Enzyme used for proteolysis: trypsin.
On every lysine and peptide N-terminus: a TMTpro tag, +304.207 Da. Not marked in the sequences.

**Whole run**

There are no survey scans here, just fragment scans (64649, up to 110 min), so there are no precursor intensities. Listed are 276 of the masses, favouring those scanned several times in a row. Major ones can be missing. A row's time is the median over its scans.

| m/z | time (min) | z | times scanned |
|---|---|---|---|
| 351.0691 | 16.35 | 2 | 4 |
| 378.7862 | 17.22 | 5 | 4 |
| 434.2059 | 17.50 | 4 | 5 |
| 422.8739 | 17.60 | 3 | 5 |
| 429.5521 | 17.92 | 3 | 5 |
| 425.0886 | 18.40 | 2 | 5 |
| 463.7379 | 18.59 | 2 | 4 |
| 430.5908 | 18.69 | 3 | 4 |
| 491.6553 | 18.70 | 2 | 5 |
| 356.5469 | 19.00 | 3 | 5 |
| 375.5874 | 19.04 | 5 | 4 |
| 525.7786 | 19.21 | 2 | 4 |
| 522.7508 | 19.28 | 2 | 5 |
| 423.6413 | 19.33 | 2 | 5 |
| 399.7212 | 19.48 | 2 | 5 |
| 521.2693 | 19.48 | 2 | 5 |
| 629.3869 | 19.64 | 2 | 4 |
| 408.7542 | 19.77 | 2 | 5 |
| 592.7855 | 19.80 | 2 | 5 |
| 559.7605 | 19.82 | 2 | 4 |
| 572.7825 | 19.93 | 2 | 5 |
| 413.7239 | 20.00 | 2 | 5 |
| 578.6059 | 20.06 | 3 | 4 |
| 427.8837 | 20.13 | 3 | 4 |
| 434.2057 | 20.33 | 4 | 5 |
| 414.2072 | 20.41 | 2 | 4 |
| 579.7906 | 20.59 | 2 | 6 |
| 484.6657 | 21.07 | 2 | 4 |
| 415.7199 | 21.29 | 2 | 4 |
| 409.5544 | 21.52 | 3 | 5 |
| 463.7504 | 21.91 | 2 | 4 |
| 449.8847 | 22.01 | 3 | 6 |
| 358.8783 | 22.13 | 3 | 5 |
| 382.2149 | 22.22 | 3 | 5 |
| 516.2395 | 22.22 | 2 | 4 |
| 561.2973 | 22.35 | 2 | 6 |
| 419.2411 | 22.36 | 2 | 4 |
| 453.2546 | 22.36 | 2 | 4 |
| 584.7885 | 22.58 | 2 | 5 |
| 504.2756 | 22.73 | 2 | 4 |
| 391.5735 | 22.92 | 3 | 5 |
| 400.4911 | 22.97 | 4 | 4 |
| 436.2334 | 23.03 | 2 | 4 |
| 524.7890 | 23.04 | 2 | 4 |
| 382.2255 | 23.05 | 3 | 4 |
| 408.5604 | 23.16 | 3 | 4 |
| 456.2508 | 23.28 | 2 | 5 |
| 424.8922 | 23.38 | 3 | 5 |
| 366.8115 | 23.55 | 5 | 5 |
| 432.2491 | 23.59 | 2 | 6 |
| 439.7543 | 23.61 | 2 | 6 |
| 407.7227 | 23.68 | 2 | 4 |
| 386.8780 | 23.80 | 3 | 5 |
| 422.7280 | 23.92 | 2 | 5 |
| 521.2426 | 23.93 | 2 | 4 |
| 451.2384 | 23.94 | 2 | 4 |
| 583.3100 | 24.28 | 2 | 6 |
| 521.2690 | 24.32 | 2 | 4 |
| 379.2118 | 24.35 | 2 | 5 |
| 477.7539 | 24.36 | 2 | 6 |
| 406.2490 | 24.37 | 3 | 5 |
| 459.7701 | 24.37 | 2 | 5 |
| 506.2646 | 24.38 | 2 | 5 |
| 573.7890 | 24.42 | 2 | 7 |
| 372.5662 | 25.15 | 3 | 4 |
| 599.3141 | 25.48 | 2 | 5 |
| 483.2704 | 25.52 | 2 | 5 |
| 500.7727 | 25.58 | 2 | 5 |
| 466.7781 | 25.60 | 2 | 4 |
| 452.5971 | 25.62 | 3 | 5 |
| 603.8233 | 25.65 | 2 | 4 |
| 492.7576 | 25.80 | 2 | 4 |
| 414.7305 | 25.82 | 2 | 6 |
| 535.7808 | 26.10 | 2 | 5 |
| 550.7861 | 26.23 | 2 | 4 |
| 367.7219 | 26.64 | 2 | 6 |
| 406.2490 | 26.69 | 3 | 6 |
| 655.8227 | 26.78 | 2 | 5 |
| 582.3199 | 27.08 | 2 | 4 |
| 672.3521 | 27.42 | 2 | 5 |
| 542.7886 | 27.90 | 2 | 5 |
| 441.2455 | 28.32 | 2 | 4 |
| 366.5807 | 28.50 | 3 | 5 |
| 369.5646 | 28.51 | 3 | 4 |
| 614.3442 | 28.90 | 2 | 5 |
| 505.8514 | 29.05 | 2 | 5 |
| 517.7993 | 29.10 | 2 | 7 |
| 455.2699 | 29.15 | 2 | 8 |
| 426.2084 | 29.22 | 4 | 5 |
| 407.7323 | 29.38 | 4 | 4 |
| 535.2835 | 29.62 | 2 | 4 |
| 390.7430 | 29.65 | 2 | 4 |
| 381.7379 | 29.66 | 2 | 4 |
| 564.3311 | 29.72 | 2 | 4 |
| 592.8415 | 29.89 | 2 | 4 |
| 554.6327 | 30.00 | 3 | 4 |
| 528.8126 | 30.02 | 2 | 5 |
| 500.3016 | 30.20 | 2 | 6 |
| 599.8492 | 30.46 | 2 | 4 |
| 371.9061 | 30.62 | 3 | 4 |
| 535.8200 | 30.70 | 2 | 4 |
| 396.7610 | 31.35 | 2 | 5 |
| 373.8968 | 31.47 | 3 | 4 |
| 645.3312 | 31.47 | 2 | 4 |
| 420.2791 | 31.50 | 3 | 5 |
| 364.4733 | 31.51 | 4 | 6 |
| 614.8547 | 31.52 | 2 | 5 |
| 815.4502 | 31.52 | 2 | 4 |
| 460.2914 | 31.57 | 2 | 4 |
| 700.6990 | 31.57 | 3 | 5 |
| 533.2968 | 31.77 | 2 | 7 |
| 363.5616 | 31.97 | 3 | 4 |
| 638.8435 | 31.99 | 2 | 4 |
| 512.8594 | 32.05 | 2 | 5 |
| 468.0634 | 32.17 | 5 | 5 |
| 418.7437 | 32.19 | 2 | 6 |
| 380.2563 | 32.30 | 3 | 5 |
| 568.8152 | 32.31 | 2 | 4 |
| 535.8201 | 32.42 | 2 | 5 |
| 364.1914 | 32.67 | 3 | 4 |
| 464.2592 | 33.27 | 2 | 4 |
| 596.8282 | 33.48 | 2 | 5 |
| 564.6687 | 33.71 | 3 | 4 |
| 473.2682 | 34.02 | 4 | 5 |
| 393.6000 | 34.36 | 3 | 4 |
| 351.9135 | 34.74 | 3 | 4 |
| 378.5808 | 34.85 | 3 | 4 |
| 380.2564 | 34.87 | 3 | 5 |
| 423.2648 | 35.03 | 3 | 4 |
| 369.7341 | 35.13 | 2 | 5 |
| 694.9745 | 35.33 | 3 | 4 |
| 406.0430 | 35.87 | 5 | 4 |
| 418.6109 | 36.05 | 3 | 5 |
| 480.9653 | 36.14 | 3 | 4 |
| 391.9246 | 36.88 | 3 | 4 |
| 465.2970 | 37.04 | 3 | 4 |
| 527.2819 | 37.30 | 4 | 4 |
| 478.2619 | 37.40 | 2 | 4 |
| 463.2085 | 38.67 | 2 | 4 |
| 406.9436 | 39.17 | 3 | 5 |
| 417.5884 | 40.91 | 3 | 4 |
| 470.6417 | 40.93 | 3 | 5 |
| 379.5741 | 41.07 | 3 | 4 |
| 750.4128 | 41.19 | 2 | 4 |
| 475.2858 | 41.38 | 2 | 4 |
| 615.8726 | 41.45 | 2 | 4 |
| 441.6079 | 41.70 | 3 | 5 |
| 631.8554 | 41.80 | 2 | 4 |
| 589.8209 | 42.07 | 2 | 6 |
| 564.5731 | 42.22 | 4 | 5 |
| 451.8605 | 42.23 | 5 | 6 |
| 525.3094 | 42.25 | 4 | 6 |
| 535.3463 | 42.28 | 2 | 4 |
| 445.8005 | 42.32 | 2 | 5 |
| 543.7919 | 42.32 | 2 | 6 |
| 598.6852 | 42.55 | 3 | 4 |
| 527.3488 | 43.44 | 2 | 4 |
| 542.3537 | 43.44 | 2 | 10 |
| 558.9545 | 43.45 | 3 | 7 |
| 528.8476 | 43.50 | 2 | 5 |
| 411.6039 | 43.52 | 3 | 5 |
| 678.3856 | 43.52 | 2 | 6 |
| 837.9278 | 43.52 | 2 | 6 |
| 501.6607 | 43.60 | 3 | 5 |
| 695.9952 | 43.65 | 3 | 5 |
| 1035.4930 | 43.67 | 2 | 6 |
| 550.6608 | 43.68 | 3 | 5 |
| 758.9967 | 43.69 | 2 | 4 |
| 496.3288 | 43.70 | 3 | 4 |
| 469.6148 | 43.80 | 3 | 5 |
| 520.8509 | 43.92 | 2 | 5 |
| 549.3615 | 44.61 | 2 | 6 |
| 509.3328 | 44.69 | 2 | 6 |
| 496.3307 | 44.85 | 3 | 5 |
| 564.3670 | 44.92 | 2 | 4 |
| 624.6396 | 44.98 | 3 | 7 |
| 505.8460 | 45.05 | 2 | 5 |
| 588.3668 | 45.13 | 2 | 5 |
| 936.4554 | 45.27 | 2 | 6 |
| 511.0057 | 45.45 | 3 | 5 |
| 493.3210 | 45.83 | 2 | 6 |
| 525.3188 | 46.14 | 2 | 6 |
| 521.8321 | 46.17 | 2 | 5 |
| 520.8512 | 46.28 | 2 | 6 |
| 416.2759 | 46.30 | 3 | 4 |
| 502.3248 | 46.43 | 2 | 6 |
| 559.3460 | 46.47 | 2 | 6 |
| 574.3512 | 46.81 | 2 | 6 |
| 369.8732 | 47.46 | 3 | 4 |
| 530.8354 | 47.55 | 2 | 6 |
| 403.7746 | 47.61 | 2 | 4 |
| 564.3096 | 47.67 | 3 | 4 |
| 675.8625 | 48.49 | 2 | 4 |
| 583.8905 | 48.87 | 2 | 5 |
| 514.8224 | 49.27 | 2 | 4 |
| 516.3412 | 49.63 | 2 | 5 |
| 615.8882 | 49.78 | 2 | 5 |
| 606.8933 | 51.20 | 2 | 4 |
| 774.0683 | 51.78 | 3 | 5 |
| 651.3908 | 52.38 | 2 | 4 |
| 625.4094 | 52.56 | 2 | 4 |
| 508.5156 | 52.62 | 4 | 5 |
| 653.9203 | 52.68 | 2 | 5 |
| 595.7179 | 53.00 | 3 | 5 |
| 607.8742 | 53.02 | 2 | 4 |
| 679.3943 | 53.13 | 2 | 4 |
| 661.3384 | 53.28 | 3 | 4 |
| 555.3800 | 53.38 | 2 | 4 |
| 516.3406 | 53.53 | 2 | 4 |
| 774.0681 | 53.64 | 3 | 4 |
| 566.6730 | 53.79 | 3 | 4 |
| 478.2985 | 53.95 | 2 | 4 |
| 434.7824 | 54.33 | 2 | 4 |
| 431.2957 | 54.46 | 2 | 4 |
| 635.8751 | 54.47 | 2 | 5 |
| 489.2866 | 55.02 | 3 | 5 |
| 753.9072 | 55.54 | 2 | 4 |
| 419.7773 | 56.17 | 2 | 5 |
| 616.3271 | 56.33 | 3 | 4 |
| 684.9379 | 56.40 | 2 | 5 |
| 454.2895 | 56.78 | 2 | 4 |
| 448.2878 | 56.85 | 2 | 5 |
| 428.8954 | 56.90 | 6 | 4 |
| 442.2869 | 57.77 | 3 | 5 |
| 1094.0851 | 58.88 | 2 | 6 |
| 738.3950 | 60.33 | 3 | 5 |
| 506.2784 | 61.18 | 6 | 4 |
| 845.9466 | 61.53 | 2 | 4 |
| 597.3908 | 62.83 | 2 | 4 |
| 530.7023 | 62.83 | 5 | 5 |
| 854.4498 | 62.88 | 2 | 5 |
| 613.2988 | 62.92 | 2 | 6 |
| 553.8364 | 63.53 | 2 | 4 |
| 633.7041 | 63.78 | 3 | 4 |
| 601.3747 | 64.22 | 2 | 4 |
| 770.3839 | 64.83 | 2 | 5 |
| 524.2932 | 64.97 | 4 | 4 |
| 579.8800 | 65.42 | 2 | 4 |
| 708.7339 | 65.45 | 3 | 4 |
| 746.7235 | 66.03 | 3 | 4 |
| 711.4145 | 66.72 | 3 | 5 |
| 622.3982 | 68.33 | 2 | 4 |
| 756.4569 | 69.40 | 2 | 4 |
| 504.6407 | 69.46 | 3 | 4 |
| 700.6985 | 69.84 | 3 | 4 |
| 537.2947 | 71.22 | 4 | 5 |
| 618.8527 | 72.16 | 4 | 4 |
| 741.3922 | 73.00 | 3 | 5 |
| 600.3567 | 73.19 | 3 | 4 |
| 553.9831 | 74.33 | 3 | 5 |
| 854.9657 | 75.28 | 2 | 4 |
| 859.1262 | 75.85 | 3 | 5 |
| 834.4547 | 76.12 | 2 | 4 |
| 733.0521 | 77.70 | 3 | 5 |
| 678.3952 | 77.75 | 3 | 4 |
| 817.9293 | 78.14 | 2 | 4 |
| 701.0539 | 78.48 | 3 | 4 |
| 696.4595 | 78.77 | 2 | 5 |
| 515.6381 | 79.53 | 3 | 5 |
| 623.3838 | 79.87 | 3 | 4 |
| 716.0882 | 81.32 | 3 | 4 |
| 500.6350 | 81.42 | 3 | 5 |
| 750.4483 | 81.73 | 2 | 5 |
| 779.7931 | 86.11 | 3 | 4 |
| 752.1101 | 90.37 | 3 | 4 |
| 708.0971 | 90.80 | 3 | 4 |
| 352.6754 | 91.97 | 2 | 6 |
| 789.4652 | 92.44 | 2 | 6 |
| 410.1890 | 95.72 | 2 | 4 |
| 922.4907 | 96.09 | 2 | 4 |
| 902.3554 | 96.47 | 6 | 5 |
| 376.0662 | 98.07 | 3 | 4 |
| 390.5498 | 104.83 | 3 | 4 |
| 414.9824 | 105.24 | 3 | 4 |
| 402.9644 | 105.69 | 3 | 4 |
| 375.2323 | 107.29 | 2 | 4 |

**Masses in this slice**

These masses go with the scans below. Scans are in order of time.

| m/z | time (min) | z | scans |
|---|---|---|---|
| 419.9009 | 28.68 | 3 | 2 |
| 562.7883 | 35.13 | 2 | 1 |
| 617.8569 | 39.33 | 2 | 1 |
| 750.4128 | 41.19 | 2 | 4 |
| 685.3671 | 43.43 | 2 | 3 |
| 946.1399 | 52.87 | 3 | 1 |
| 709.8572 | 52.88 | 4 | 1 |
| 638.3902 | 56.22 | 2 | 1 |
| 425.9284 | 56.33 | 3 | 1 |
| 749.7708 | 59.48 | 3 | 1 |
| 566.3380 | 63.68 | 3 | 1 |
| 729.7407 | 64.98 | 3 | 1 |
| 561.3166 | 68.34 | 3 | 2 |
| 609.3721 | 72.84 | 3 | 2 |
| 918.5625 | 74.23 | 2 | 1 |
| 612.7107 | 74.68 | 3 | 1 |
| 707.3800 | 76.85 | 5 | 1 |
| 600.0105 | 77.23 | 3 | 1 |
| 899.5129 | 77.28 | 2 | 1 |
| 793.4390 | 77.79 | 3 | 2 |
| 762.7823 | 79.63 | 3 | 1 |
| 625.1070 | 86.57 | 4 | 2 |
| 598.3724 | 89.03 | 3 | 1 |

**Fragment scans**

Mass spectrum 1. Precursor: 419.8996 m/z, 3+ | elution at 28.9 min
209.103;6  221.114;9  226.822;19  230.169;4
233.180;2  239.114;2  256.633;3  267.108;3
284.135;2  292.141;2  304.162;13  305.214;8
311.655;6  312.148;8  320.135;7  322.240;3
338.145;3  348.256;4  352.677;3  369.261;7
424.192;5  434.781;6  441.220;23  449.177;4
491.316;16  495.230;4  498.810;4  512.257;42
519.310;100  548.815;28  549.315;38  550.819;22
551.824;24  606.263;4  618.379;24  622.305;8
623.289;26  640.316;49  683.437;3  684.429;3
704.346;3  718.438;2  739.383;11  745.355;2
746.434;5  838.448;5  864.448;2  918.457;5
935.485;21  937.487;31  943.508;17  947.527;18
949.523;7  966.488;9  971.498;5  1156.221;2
Explained peaks:
- 304.162: y2 +ER
- 441.220: y3 +H
- 221.114: y3²⁺
- 512.257: y4 +A
- 256.633: y4²⁺
- 640.316: y5 +Q
- 739.383: y6 +V
- 838.448: y7 +V
- 519.310: b2 +DV
- 618.379: b3 +V
- 746.434: b4 +Q
- 424.192: y3-NH3
- 495.230: y4-NH3
- 622.305: y5-H2O
- 623.289: y5-NH3
- 311.655: y5-H2O²⁺
- 312.148: y5-NH3²⁺
- 491.316: a2
- 718.438: a4
- 209.103: int(AH)
- 239.114: int(HE-CO)
- 267.108: int(HE)
- 320.135: int(AHE-H2O)
- 338.145: int(AHE)
- 305.214: intact tag
Sequence: DVVQAHER (0.99)

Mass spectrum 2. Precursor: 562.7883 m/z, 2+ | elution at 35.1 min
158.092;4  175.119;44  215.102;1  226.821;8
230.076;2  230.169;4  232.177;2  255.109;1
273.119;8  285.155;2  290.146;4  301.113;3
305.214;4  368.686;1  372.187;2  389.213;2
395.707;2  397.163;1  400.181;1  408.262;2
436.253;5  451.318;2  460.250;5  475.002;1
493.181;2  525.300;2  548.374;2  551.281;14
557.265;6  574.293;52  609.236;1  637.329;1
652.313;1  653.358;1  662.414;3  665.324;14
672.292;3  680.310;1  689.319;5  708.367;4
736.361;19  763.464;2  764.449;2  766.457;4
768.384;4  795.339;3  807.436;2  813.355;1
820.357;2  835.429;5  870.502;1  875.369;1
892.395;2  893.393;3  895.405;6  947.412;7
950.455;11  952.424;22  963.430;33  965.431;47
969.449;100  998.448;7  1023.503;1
Explained peaks:
- 175.119: y1 +R
- 290.146: y2 +D
- 389.213: y3 +V
- 460.250: y4 +A
- 574.293: y5 +N
- 689.319: y6 +D
- 436.253: b1 +M
- 551.281: b2 +D
- 665.324: b3 +N
- 736.361: b4 +A
- 835.429: b5 +V
- 950.455: b6 +D
- 158.092: y1-NH3
- 273.119: y2-NH3
- 372.187: y3-NH3
- 557.265: y5-NH3
- 672.292: y6-NH3
- 408.262: a1
- 637.329: a3
- 708.367: a4
- 807.436: a5
- 215.102: int(VD)
- 230.076: int(DN)
- 285.155: int(NAV)
- 301.113: int(DNA)
- 400.181: int(DNAV)
- 305.214: intact tag
Sequence: MDNAVDR (0.99)

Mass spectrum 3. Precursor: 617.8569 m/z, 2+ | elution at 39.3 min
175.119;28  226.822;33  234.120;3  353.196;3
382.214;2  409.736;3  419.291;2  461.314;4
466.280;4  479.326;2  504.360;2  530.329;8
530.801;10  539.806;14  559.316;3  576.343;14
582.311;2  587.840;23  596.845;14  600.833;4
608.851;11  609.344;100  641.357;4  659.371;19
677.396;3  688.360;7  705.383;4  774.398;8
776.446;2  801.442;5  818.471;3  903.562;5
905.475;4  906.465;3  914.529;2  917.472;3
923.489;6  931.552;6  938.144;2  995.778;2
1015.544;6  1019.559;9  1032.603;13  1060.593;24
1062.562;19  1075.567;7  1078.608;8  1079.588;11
Explained peaks:
- 175.119: y1 +R
- 530.329: y4 +LLE
- 659.371: y5 +E
- 774.398: y6 +D
- 461.314: b1 +R
- 576.343: b2 +D
- 705.383: b3 +E
- 818.471: b4 +L
- 409.736: b4²⁺
- 931.552: b5 +L
- 466.280: b5²⁺
- 1060.593: b6 +E
- 530.801: b6²⁺
- 641.357: y5-H2O
- 559.316: b2-NH3
- 688.360: b3-NH3
- 801.442: b4-NH3
- 914.529: b5-NH3
- 677.396: a3
- 903.562: a5
- 1032.603: a6
- 608.851: precursor-H2O²⁺
- 609.344: precursor-NH3²⁺
Sequence: RDELLER (0.99)

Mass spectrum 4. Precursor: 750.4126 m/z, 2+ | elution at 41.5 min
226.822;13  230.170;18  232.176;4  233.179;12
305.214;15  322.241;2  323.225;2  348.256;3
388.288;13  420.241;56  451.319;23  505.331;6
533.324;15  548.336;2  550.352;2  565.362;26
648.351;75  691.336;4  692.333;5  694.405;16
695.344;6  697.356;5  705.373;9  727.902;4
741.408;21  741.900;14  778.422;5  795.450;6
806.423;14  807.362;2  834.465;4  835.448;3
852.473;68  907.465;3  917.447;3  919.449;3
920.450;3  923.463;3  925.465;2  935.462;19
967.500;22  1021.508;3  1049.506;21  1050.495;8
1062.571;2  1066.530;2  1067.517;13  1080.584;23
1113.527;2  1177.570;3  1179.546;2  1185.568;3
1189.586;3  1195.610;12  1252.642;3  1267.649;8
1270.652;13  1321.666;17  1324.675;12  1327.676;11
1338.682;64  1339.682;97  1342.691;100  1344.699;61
Explained peaks:
- 451.319: y1 +K
- 565.362: y2 +N
- 694.405: y3 +E
- 795.450: y4 +T
- 852.473: y5 +G
- 967.500: y6 +D
- 1080.584: y7 +L
- 420.241: b1 +D
- 533.324: b2 +L
- 648.351: b3 +D
- 705.373: b4 +G
- 806.423: b5 +T
- 935.462: b6 +E
- 1049.506: b7 +N
- 548.336: y2-NH3
- 778.422: y4-NH3
- 834.465: y5-H2O
- 835.448: y5-NH3
- 1062.571: y7-H2O
- 917.447: b6-H2O
- 505.331: a2
- 907.465: a6
- 1021.508: a7
- 741.408: precursor-H2O²⁺
- 741.900: precursor-NH3²⁺
- 305.214: intact tag
Sequence: DLDGTENK (0.60) / DIDGTENK (0.35)
The I/L forms fit the peaks equally well.

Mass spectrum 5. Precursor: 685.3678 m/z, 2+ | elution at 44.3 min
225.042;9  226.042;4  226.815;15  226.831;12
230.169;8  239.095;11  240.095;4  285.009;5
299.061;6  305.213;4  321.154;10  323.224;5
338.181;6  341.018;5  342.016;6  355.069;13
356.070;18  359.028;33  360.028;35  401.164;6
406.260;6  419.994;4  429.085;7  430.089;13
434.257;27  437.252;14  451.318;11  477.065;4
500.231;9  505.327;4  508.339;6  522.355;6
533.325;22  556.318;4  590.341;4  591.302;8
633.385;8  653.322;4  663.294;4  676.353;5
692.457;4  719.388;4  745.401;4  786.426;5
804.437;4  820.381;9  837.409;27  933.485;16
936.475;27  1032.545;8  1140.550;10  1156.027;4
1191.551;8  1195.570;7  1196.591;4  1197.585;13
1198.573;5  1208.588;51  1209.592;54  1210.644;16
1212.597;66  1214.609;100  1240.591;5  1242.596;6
Explained peaks:
- 338.181: y2 +YR
- 437.252: y3 +V
- 653.322: y5 +SE
- 837.409: y7 +PS
- 936.475: y8 +V
- 434.257: b1 +E
- 533.325: b2 +V
- 804.437: b5 +PSS
- 933.485: b6 +E
- 1032.545: b7 +V
- 321.154: y2-NH3
- 820.381: y7-NH3
- 786.426: b5-H2O
- 406.260: a1
- 505.327: a2
- 676.353: precursor-H2O²⁺
- 401.164: int(PSSE)
- 500.231: int(PSSEV)
- 663.294: int(PSSEVY)
- 305.213: intact tag
Sequence: EVPSSEVYR (0.99)

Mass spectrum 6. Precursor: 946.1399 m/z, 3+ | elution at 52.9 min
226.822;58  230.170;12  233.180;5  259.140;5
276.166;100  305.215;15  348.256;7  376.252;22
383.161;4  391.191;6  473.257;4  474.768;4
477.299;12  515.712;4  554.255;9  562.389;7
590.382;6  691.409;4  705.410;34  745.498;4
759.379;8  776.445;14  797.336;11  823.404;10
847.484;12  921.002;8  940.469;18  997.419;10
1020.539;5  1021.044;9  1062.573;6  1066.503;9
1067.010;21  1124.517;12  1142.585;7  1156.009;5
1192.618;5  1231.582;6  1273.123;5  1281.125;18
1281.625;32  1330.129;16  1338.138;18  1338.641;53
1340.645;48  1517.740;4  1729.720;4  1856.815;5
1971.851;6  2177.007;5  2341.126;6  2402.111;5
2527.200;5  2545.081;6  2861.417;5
Explained peaks:
- 276.166: y2 +TR
- 391.191: y3 +D
- 554.255: y4 +Y
- 797.336: y6 +NE
- 997.419: y8 +AE
- 823.404: y11²⁺ +ESK
- 1066.503: y16²⁺
- 376.252: b1 +A
- 477.299: b2 +T
- 590.382: b3 +I
- 705.410: b4 +D
- 776.445: b5 +A
- 847.484: b6 +A
- 1062.573: b8 +TN
- 1020.539: b14²⁺
- 1281.125: b18²⁺
- 259.140: y2-NH3
- 348.256: a1
- 562.389: a3
- 940.469: precursor-NH3³⁺
- 305.215: intact tag
- 1021.044: b14²⁺+i
- 1067.010: y16²⁺+i
- 1281.625: b18²⁺+i
Sequence: ATIDAATNEESKAENEYDTR (0.99)

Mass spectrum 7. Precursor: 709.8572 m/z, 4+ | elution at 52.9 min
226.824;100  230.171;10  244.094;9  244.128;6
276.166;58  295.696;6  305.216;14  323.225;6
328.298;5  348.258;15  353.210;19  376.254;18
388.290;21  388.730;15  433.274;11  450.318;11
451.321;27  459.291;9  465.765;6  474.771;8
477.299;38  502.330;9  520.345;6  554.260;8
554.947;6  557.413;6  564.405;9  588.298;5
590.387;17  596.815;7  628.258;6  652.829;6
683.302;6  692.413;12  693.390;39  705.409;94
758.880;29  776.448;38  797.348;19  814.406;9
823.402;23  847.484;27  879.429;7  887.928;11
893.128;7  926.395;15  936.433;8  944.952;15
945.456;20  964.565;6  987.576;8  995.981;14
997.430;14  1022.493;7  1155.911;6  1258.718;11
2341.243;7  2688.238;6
Same neutral mass as scan 6, in a different charge state and at about the same time. Recurring here: scan 6's b4, b5, b6, y2, y4, y6, y8 and y11²⁺.
Explained peaks:
- 276.166: y2 +TR
- 554.260: y4 +YD
- 683.302: y5 +E
- 797.348: y6 +N
- 926.395: y7 +E
- 997.430: y8 +A
- 758.880: y10²⁺ +SK
- 823.402: y11²⁺ +E
- 887.928: y12²⁺ +E
- 944.952: y13²⁺ +N
- 376.254: b1 +A
- 477.299: b2 +T
- 590.387: b3 +I
- 705.409: b4 +D
- 776.448: b5 +A
- 847.484: b6 +A
- 814.406: y11-H2O²⁺
- 936.433: y13-NH3²⁺
- 1022.493: y15-NH3²⁺
- 459.291: b2-H2O
- 348.258: a1
- 244.094: int(NE)
- 244.128: int(AAT)
- 502.330: int(SK-H2O)
- 520.345: int(SK)
- 305.216: intact tag
- 945.456: y13²⁺+i
Sequence: ATIDAATNEESKAENEYDTR (0.99)

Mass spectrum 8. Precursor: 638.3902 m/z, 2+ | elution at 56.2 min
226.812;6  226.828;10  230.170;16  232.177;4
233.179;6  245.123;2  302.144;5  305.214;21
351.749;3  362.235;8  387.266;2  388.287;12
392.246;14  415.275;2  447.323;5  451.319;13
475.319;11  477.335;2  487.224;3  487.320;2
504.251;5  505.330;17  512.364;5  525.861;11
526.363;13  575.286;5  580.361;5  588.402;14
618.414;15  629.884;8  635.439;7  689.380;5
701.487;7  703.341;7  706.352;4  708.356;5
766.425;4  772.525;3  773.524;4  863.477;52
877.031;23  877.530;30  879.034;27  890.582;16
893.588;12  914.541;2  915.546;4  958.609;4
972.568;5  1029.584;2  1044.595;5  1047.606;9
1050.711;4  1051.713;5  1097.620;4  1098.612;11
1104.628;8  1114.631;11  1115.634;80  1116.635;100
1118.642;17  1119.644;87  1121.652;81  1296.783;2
Explained peaks:
- 504.251: y6
- 575.286: y7 +A
- 914.541: y10 +IIL
- 362.235: b1 +G
- 475.319: b2 +I
- 588.402: b3 +I
- 701.487: b4 +L
- 772.525: b5 +A
- 245.123: y2-NH3
- 302.144: y3-NH3
- 487.224: y6-NH3
- 447.323: a2
- 305.214: intact tag
Sequence: GIILAGGAGSR (0.90)

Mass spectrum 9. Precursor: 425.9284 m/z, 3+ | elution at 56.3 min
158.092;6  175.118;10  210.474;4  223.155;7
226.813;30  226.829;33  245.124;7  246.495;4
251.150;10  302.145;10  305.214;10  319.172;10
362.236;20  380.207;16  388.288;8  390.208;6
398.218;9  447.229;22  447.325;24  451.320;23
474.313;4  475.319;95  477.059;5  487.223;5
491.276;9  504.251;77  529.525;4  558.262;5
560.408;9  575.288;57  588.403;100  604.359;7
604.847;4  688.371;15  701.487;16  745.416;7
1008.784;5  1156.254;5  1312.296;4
Same neutral mass as scan 8, at another charge and at about the same time. Shared peaks include that scan's b1, b2, b3, b4, y6 and y7.
Explained peaks:
- 175.118: y1 +R
- 319.172: y3 +GS
- 390.208: y4 +A
- 447.229: y5 +G
- 504.251: y6 +G
- 575.288: y7 +A
- 688.371: y8 +L
- 362.236: b1 +G
- 475.319: b2 +I
- 588.403: b3 +I
- 701.487: b4 +L
- 158.092: y1-NH3
- 245.124: y2-NH3
- 302.145: y3-NH3
- 487.223: y6-NH3
- 558.262: y7-NH3
- 447.325: a2
- 560.408: a3
- 305.214: intact tag
Sequence: GIILAGGAGSR (0.99)

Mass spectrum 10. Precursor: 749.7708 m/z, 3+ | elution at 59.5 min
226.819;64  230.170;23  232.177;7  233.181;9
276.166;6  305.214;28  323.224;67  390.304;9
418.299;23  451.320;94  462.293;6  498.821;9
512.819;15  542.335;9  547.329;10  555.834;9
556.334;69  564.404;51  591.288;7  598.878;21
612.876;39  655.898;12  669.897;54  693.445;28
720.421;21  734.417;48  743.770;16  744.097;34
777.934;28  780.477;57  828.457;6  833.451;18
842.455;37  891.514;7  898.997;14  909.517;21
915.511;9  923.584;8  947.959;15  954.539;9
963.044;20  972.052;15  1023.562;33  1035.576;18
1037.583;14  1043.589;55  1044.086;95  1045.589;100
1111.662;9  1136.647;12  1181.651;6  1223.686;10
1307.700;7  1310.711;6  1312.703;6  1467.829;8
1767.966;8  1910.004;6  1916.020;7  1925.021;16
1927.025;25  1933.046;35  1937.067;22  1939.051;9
Explained peaks:
- 451.320: y1 +K
- 564.404: y2 +L
- 693.445: y3 +E
- 780.477: y4 +S
- 1467.829: b9
- 734.417: b9²⁺
- 777.934: b10²⁺ +S
- 842.455: b11²⁺ +E
- 898.997: b12²⁺ +L
- 833.451: b11-H2O²⁺
- 743.770: precursor-H2O³⁺
- 744.097: precursor-NH3³⁺
- 305.214: intact tag
Sequence: TGKGPSETTSELK (0.40) / TGKGPSETTESLK (0.35)
These differ by one swap of neighbours.

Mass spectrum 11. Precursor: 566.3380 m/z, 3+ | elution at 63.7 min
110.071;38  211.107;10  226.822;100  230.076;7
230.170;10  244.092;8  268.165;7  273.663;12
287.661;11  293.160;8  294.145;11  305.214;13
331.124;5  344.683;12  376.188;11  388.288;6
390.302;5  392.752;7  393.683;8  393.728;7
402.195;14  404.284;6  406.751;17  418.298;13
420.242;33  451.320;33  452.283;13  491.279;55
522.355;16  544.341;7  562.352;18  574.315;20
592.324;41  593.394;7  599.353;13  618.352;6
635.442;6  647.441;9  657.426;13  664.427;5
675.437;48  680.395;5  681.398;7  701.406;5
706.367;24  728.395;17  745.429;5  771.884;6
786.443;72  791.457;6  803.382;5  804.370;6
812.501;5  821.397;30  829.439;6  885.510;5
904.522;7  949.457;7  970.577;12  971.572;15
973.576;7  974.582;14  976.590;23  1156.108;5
Explained peaks:
- 618.352: y6
- 786.443: y8 +PA
- 393.728: y8²⁺
- 885.510: y9 +V
- 404.284: b1 +V
- 562.352: b3 +AS
- 675.437: b4 +L
- 812.501: b5 +H
- 406.751: b5²⁺
- 544.341: b3-H2O
- 657.426: b4-H2O
- 647.441: a4
- 268.165: int(VPA)
- 110.071: immonium H
- 305.214: intact tag
Sequence: VASLHVPAVVSSAR (0.90)

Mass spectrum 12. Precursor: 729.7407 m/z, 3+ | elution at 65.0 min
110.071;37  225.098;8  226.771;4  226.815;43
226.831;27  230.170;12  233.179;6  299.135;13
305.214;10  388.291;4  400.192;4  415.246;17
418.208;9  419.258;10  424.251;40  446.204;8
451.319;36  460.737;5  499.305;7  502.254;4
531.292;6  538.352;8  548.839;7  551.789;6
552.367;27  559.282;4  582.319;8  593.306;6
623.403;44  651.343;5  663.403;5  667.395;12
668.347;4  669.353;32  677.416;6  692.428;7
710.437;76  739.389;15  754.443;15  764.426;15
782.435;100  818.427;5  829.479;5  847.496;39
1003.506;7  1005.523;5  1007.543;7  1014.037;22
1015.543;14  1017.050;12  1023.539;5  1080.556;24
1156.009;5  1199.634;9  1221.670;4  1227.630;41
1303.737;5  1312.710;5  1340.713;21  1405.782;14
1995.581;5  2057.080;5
Explained peaks:
- 451.319: y1 +K
- 552.367: y2 +T
- 623.403: y3 +A
- 710.437: y4 +S
- 847.496: y5 +H
- 424.251: y5²⁺
- 1405.782: y11
- 419.258: b1 +N
- 582.319: b2 +Y
- 669.353: b3 +S
- 782.435: b4 +L
- 1023.539: b7 +PSG
- 1080.556: b8 +G
- 1227.630: b9 +F
- 1340.713: b10 +I
- 739.389: b11²⁺ +H
- 818.427: b13²⁺ +SA
- 692.428: y4-H2O
- 829.479: y5-H2O
- 415.246: y5-H2O²⁺
- 651.343: b3-H2O
- 764.426: b4-H2O
- 1005.523: b7-H2O
- 754.443: a4
- 1199.634: a9
- 225.098: int(HS)
- 299.135: int(PSGG)
- 446.204: int(PSGGF)
- 110.071: immonium H
- 305.214: intact tag
Sequence: NYSLPSGGFIHSATK (0.99)

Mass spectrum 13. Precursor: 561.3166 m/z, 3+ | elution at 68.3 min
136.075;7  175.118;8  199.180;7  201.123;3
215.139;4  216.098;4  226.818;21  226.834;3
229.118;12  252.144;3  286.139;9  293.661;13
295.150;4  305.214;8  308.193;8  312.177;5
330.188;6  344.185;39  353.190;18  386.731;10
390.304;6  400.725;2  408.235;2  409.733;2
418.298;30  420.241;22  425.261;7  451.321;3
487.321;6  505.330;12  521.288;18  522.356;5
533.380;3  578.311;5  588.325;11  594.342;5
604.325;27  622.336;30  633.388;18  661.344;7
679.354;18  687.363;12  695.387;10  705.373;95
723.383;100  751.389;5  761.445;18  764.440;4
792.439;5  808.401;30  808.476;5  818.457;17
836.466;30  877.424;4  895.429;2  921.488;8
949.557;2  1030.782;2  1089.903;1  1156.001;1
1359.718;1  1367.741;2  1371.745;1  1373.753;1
Explained peaks:
- 175.118: y1 +R
- 312.177: y2 +H
- 425.261: y3 +L
- 588.325: y4 +Y
- 751.389: y5 +Y
- 808.401: y6 +G
- 921.488: y7 +I
- 418.298: b1 +I
- 505.330: b2 +S
- 633.388: b3 +Q
- 761.445: b4 +Q
- 295.150: y2-NH3
- 408.235: y3-NH3
- 487.321: b2-H2O
- 390.304: a1
- 136.075: immonium Y
- 305.214: intact tag
Sequence: ISQQIGYYLHR (0.99)

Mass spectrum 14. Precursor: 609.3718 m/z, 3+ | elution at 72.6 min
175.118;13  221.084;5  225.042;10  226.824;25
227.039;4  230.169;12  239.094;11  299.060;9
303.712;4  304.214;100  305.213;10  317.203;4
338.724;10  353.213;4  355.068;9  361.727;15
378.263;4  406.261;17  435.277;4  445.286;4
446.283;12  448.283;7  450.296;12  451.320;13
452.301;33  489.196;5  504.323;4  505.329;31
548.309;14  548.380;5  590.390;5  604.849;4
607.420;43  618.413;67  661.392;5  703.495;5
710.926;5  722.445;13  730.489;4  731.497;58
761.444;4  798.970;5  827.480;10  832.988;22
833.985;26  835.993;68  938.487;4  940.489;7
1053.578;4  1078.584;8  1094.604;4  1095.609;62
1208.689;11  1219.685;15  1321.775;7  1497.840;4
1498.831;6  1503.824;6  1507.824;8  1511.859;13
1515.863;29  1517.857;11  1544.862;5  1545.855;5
Explained peaks:
- 175.118: y1 +R
- 607.420: y2 +K
- 304.214: y2²⁺
- 722.445: y3 +N(deam)
- 361.727: y3²⁺
- 1095.609: y6 +PFE
- 548.309: y6²⁺
- 1208.689: y7 +I
- 604.849: y7²⁺
- 1321.775: y8 +L
- 661.392: y8²⁺
- 710.926: y9²⁺ +V
- 406.261: b1 +T
- 505.329: b2 +V
- 618.413: b3 +L
- 731.497: b4 +I
- 1219.685: b8
- 590.390: y2-NH3
- 353.213: y3-NH3²⁺
- 1078.584: y6-NH3
- 378.263: a1
- 489.196: int(PFEN(deam))
- 305.213: intact tag
Sequence: TVLIPFEN(deam)KR (0.99)

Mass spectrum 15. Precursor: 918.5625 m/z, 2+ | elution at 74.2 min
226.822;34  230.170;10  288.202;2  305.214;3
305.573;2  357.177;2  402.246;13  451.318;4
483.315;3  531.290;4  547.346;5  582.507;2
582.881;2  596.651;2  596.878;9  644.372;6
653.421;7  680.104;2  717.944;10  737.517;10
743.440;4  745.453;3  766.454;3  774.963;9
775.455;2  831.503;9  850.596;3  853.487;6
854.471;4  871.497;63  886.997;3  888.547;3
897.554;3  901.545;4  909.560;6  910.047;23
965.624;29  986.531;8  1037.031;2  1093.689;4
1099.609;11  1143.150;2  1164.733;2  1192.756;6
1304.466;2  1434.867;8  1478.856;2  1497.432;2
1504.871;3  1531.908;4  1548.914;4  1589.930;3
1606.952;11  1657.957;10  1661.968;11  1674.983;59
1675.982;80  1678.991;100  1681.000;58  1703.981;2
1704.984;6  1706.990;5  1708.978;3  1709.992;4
Explained peaks:
- 288.202: y2 +IR
- 402.246: y3 +N
- 531.290: y4 +E
- 644.372: y5 +L
- 743.440: y6 +V
- 871.497: y7 +Q
- 986.531: y8 +D
- 1099.609: y9 +I
- 737.517: b1 +K
- 850.596: b2 +I
- 965.624: b3 +D
- 1093.689: b4 +Q
- 1192.756: b5 +V
- 596.878: b5²⁺
- 653.421: b6²⁺ +L
- 1434.867: b7 +E
- 717.944: b7²⁺
- 1548.914: b8 +N
- 774.963: b8²⁺
- 831.503: b9²⁺ +I
- 853.487: y7-H2O
- 854.471: y7-NH3
- 1531.908: b8-NH3
- 766.454: b8-NH3²⁺
- 909.560: precursor-H2O²⁺
- 910.047: precursor-NH3²⁺
- 357.177: int(IDQ)
- 305.214: intact tag
Sequence: KIDQVLENIR (0.99)

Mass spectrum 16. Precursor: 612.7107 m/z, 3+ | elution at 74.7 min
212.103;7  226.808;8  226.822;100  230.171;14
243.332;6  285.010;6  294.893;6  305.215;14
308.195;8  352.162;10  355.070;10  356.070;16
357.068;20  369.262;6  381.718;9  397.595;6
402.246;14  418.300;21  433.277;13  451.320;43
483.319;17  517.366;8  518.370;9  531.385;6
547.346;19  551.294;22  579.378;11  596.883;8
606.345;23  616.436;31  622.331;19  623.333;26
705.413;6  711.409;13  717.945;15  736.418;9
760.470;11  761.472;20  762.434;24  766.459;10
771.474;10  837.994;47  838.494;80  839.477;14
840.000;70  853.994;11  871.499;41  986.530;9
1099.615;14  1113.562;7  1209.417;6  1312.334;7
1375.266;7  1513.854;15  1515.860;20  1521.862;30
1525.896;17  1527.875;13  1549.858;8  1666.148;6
The same neutral mass as scan 15, in a different charge state and at about the same time. Shared peaks include that scan's b5²⁺, b7²⁺, y3, y7, y8 and y9.
Explained peaks:
- 402.246: y3 +NIR
- 871.499: y7
- 986.530: y8 +D
- 1099.615: y9 +I
- 369.262: b1²⁺ +K
- 483.319: b3²⁺ +ID
- 547.346: b4²⁺ +Q
- 596.883: b5²⁺ +V
- 717.945: b7²⁺ +LE
- 766.459: b8-NH3²⁺
- 305.215: intact tag
Sequence: KIDQVLENIR (0.90)

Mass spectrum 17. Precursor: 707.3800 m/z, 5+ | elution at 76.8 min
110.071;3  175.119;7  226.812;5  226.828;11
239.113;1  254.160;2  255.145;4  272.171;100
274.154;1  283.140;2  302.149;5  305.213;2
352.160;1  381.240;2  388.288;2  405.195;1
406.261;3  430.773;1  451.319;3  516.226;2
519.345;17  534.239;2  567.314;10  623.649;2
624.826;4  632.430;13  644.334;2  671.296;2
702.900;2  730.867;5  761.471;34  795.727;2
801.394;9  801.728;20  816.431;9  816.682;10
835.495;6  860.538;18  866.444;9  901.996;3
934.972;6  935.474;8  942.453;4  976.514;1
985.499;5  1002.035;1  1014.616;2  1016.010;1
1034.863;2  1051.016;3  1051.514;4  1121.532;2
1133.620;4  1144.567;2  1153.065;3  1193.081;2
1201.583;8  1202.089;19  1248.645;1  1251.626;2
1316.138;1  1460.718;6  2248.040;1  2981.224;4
Explained peaks:
- 175.119: y1 +R
- 272.171: y2 +P
- 644.334: y6
- 702.900: y10²⁺
- 866.444: y13²⁺ +PDD
- 1002.035: y16²⁺ +SAI
- 406.261: b1 +T
- 519.345: b2 +L
- 632.430: b3 +I
- 761.471: b4 +E
- 860.538: b5 +V
- 1014.616: b7 +PG
- 254.160: y2-H2O
- 255.145: y2-NH3
- 1251.626: y20-NH3²⁺
- 239.113: int(TH)
- 302.149: int(PGF)
- 534.239: int(PGFMT)
- 671.296: int(PGFMTH)
- 110.071: immonium H
- 305.213: intact tag
Sequence: TLIEVPGFMTHSAIPDDKRGDSGIDPR (0.90)

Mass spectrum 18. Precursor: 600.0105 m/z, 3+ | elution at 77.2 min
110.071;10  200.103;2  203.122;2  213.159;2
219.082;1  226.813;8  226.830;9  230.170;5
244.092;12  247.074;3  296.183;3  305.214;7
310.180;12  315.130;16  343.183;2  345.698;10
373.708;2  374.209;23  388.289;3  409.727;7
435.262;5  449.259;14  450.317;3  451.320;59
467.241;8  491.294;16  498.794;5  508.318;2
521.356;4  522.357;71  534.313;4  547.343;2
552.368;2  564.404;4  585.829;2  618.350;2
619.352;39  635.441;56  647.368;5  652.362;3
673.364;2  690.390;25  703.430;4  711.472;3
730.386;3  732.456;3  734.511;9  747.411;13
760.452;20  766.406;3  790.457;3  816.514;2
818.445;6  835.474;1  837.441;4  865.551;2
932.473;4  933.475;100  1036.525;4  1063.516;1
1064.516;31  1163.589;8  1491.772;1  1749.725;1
Explained peaks:
- 451.320: y1 +K
- 522.357: y2 +A
- 635.441: y3 +L
- 734.511: y4 +V
- 865.551: y5 +M
- 491.294: b1 +W
- 619.352: b2 +Q
- 690.390: b3 +A
- 747.411: b4 +G
- 818.445: b5 +A
- 933.475: b6 +D
- 1064.516: b7 +M
- 1163.589: b8 +V
- 673.364: b3-NH3
- 730.386: b4-NH3
- 790.457: a5
- 1036.525: a7
- 200.103: int(QA)
- 213.159: int(VL)
- 219.082: int(DM-CO)
- 244.092: int(GAD)
- 247.074: int(DM)
- 315.130: int(AGAD)
- 305.214: intact tag
Sequence: WQAGADMVLAK (0.99)

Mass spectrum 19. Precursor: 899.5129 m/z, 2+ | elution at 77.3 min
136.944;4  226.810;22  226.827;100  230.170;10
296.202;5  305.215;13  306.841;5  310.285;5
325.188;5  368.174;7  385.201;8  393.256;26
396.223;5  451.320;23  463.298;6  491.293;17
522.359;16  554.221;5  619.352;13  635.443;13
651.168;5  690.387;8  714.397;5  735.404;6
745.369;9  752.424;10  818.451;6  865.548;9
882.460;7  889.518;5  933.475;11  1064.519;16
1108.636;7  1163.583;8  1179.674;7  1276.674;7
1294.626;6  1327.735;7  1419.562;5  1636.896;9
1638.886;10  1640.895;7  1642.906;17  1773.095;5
Same neutral mass as scan 18, in a different charge state and at about the same time. Shared peaks include that scan's b5, b6, b7, b8, y1, y2, y3 and y5.
Explained peaks:
- 451.320: y1 +K
- 522.359: y2 +A
- 635.443: y3 +L
- 865.548: y5 +MV
- 1108.636: y8 +GAD
- 1179.674: y9 +A
- 491.293: b1 +W
- 619.352: b2 +Q
- 690.387: b3 +A
- 818.451: b5 +GA
- 933.475: b6 +D
- 1064.519: b7 +M
- 1163.583: b8 +V
- 1276.674: b9 +L
- 463.298: a1
- 305.215: intact tag
Sequence: WQAGADMVLAK (0.99)

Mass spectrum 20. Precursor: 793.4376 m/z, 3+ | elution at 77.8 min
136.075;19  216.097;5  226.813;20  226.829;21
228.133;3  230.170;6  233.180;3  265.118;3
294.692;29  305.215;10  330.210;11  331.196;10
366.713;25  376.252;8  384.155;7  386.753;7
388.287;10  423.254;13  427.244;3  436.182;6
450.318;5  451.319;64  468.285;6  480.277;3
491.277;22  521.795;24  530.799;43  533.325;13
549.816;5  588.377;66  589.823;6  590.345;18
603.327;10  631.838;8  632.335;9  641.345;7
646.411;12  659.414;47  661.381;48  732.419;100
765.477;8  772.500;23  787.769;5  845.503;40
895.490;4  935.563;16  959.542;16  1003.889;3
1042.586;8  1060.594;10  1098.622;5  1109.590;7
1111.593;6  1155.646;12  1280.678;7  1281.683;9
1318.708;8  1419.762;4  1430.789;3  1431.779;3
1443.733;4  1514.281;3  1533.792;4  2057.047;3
Explained peaks:
- 451.319: y1 +K
- 588.377: y2 +H
- 294.692: y2²⁺
- 659.414: y3 +A
- 330.210: y3²⁺
- 772.500: y4 +L
- 386.753: y4²⁺
- 935.563: y5 +Y
- 468.285: y5²⁺
- 1098.622: y6 +Y
- 549.816: y6²⁺
- 1155.646: y7 +G
- 1318.708: y8 +Y
- 1419.762: y9 +T
- 1533.792: y10 +N
- 376.252: b1 +A
- 491.277: b2 +D
- 590.345: b3 +V
- 661.381: b4 +A
- 732.419: b5 +A
- 845.503: b6 +I
- 959.542: b7 +N
- 1060.594: b8 +T
- 1280.678: b10 +YG
- 1443.733: b11 +Y
- 1042.586: b8-H2O
- 216.097: int(NT)
- 228.133: int(IN)
- 265.118: int(TY)
- 384.155: int(YGY)
- 436.182: int(NTYG)
- 136.075: immonium Y
- 305.215: intact tag
- 1281.683: b10+i
Sequence: ADVAAINTYGYYLAHK (0.99)

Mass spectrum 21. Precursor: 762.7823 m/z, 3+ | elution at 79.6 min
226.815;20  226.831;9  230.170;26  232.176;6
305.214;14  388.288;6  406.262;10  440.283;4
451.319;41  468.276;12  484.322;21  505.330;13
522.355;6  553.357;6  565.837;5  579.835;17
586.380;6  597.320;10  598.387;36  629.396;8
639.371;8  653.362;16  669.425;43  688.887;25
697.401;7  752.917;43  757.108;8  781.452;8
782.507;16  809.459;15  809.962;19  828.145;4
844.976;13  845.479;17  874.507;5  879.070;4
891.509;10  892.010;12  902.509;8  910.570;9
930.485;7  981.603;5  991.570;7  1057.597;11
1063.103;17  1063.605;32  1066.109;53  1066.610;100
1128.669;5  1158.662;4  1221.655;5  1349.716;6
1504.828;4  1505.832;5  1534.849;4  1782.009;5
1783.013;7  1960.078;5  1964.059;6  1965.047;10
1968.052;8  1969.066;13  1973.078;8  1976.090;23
Explained peaks:
- 451.319: y1 +K
- 598.387: y2 +F
- 669.425: y3 +A
- 782.507: y4 +L
- 910.570: y5 +Q
- 981.603: y6 +A
- 1128.669: y7 +F
- 468.276: b1 +Y
- 597.320: b2 +E
- 1158.662: b4 +KE
- 579.835: b4²⁺
- 688.887: b6²⁺ +FA
- 1504.828: b7 +Q
- 752.917: b7²⁺
- 809.459: b8²⁺ +L
- 844.976: b9²⁺ +A
- 440.283: a1
- 757.108: precursor-NH3³⁺
- 305.214: intact tag
- 809.962: b8²⁺+i
- 845.479: b9²⁺+i
- 1505.832: b7+i
Sequence: YEKEFAQLAFK (0.99)

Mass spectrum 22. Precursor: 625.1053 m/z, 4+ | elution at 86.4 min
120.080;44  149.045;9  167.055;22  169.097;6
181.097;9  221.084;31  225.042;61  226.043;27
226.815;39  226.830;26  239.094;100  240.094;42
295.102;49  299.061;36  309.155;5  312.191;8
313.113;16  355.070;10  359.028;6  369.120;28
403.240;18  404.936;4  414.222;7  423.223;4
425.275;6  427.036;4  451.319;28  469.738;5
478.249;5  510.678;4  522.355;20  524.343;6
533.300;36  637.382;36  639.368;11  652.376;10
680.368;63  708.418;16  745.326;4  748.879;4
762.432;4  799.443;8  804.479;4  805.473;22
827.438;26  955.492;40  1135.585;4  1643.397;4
Explained peaks:
- 451.319: y1 +K
- 522.355: y2 +A
- 637.382: y3 +N(deam)
- 708.418: y4 +A
- 805.473: y5 +P
- 403.240: y5²⁺
- 533.300: b3 +GGN
- 680.368: b4 +F
- 827.438: b5 +F
- 955.492: b6 +Q
- 1135.585: b8-H2O
- 652.376: a4
- 799.443: a5
- 312.191: int(PTI)
- 425.275: int(PTIL)
- 524.343: int(PTILV)
- 639.368: int(PTILVD)
- 120.080: immonium F
Sequence: GGNFFQPTILVDVPAN(deam)AK (0.99)

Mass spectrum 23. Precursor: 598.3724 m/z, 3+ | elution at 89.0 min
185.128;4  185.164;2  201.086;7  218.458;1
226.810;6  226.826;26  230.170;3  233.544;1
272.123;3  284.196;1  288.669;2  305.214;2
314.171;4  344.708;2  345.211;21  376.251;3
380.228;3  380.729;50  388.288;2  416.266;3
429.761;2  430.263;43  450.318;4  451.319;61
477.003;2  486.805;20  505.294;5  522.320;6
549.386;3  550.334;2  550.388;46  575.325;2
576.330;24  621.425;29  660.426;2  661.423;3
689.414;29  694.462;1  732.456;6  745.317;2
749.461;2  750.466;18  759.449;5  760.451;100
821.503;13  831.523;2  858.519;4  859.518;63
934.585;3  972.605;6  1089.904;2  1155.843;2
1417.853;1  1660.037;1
Explained peaks:
- 451.319: y1 +K
- 550.388: y2 +V
- 621.425: y3 +A
- 750.466: y4 +E
- 821.503: y5 +A
- 934.585: y6 +I
- 1417.853: y11
- 376.251: b1 +A
- 505.294: b2 +E
- 576.330: b3 +A
- 689.414: b4 +L
- 760.451: b5 +A
- 859.518: b6 +V
- 972.605: b7 +I
- 732.456: y4-H2O
- 661.423: a4
- 831.523: a6
- 185.128: int(AL)
- 201.086: int(EA)
- 272.123: int(AEA)
- 284.196: int(LAV)
- 314.171: int(EAL)
- 305.214: intact tag
Sequence: AEALAVIAEAVK (0.99)

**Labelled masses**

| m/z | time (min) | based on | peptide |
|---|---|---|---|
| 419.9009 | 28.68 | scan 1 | DVVQAHER |
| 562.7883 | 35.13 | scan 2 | MDNAVDR |
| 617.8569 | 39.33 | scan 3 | RDELLER |
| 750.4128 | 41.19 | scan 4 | DLDGTENK (I or L uncertain) |
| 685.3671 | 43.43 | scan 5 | EVPSSEVYR |
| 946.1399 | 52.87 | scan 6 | ATIDAATNEESKAENEYDTR |
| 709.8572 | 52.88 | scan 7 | ATIDAATNEESKAENEYDTR |
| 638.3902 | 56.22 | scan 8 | GIILAGGAGSR |
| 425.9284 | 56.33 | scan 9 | GIILAGGAGSR |
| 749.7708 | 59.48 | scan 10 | TGKGPSETTSELK (only a guess) |
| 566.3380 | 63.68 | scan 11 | VASLHVPAVVSSAR |
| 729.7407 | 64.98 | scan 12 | NYSLPSGGFIHSATK |
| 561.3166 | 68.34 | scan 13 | ISQQIGYYLHR |
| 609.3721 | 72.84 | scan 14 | TVLIPFEN(deam)KR |
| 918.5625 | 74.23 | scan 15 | KIDQVLENIR |
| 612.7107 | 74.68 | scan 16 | KIDQVLENIR |
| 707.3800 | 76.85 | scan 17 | TLIEVPGFMTHSAIPDDKRGDSGIDPR |
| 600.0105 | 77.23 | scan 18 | WQAGADMVLAK |
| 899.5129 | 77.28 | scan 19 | WQAGADMVLAK |
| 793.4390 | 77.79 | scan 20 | ADVAAINTYGYYLAHK |
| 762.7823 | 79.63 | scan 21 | YEKEFAQLAFK |
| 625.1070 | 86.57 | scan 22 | GGNFFQPTILVDVPAN(deam)AK |
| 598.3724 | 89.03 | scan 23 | AEALAVIAEAVK |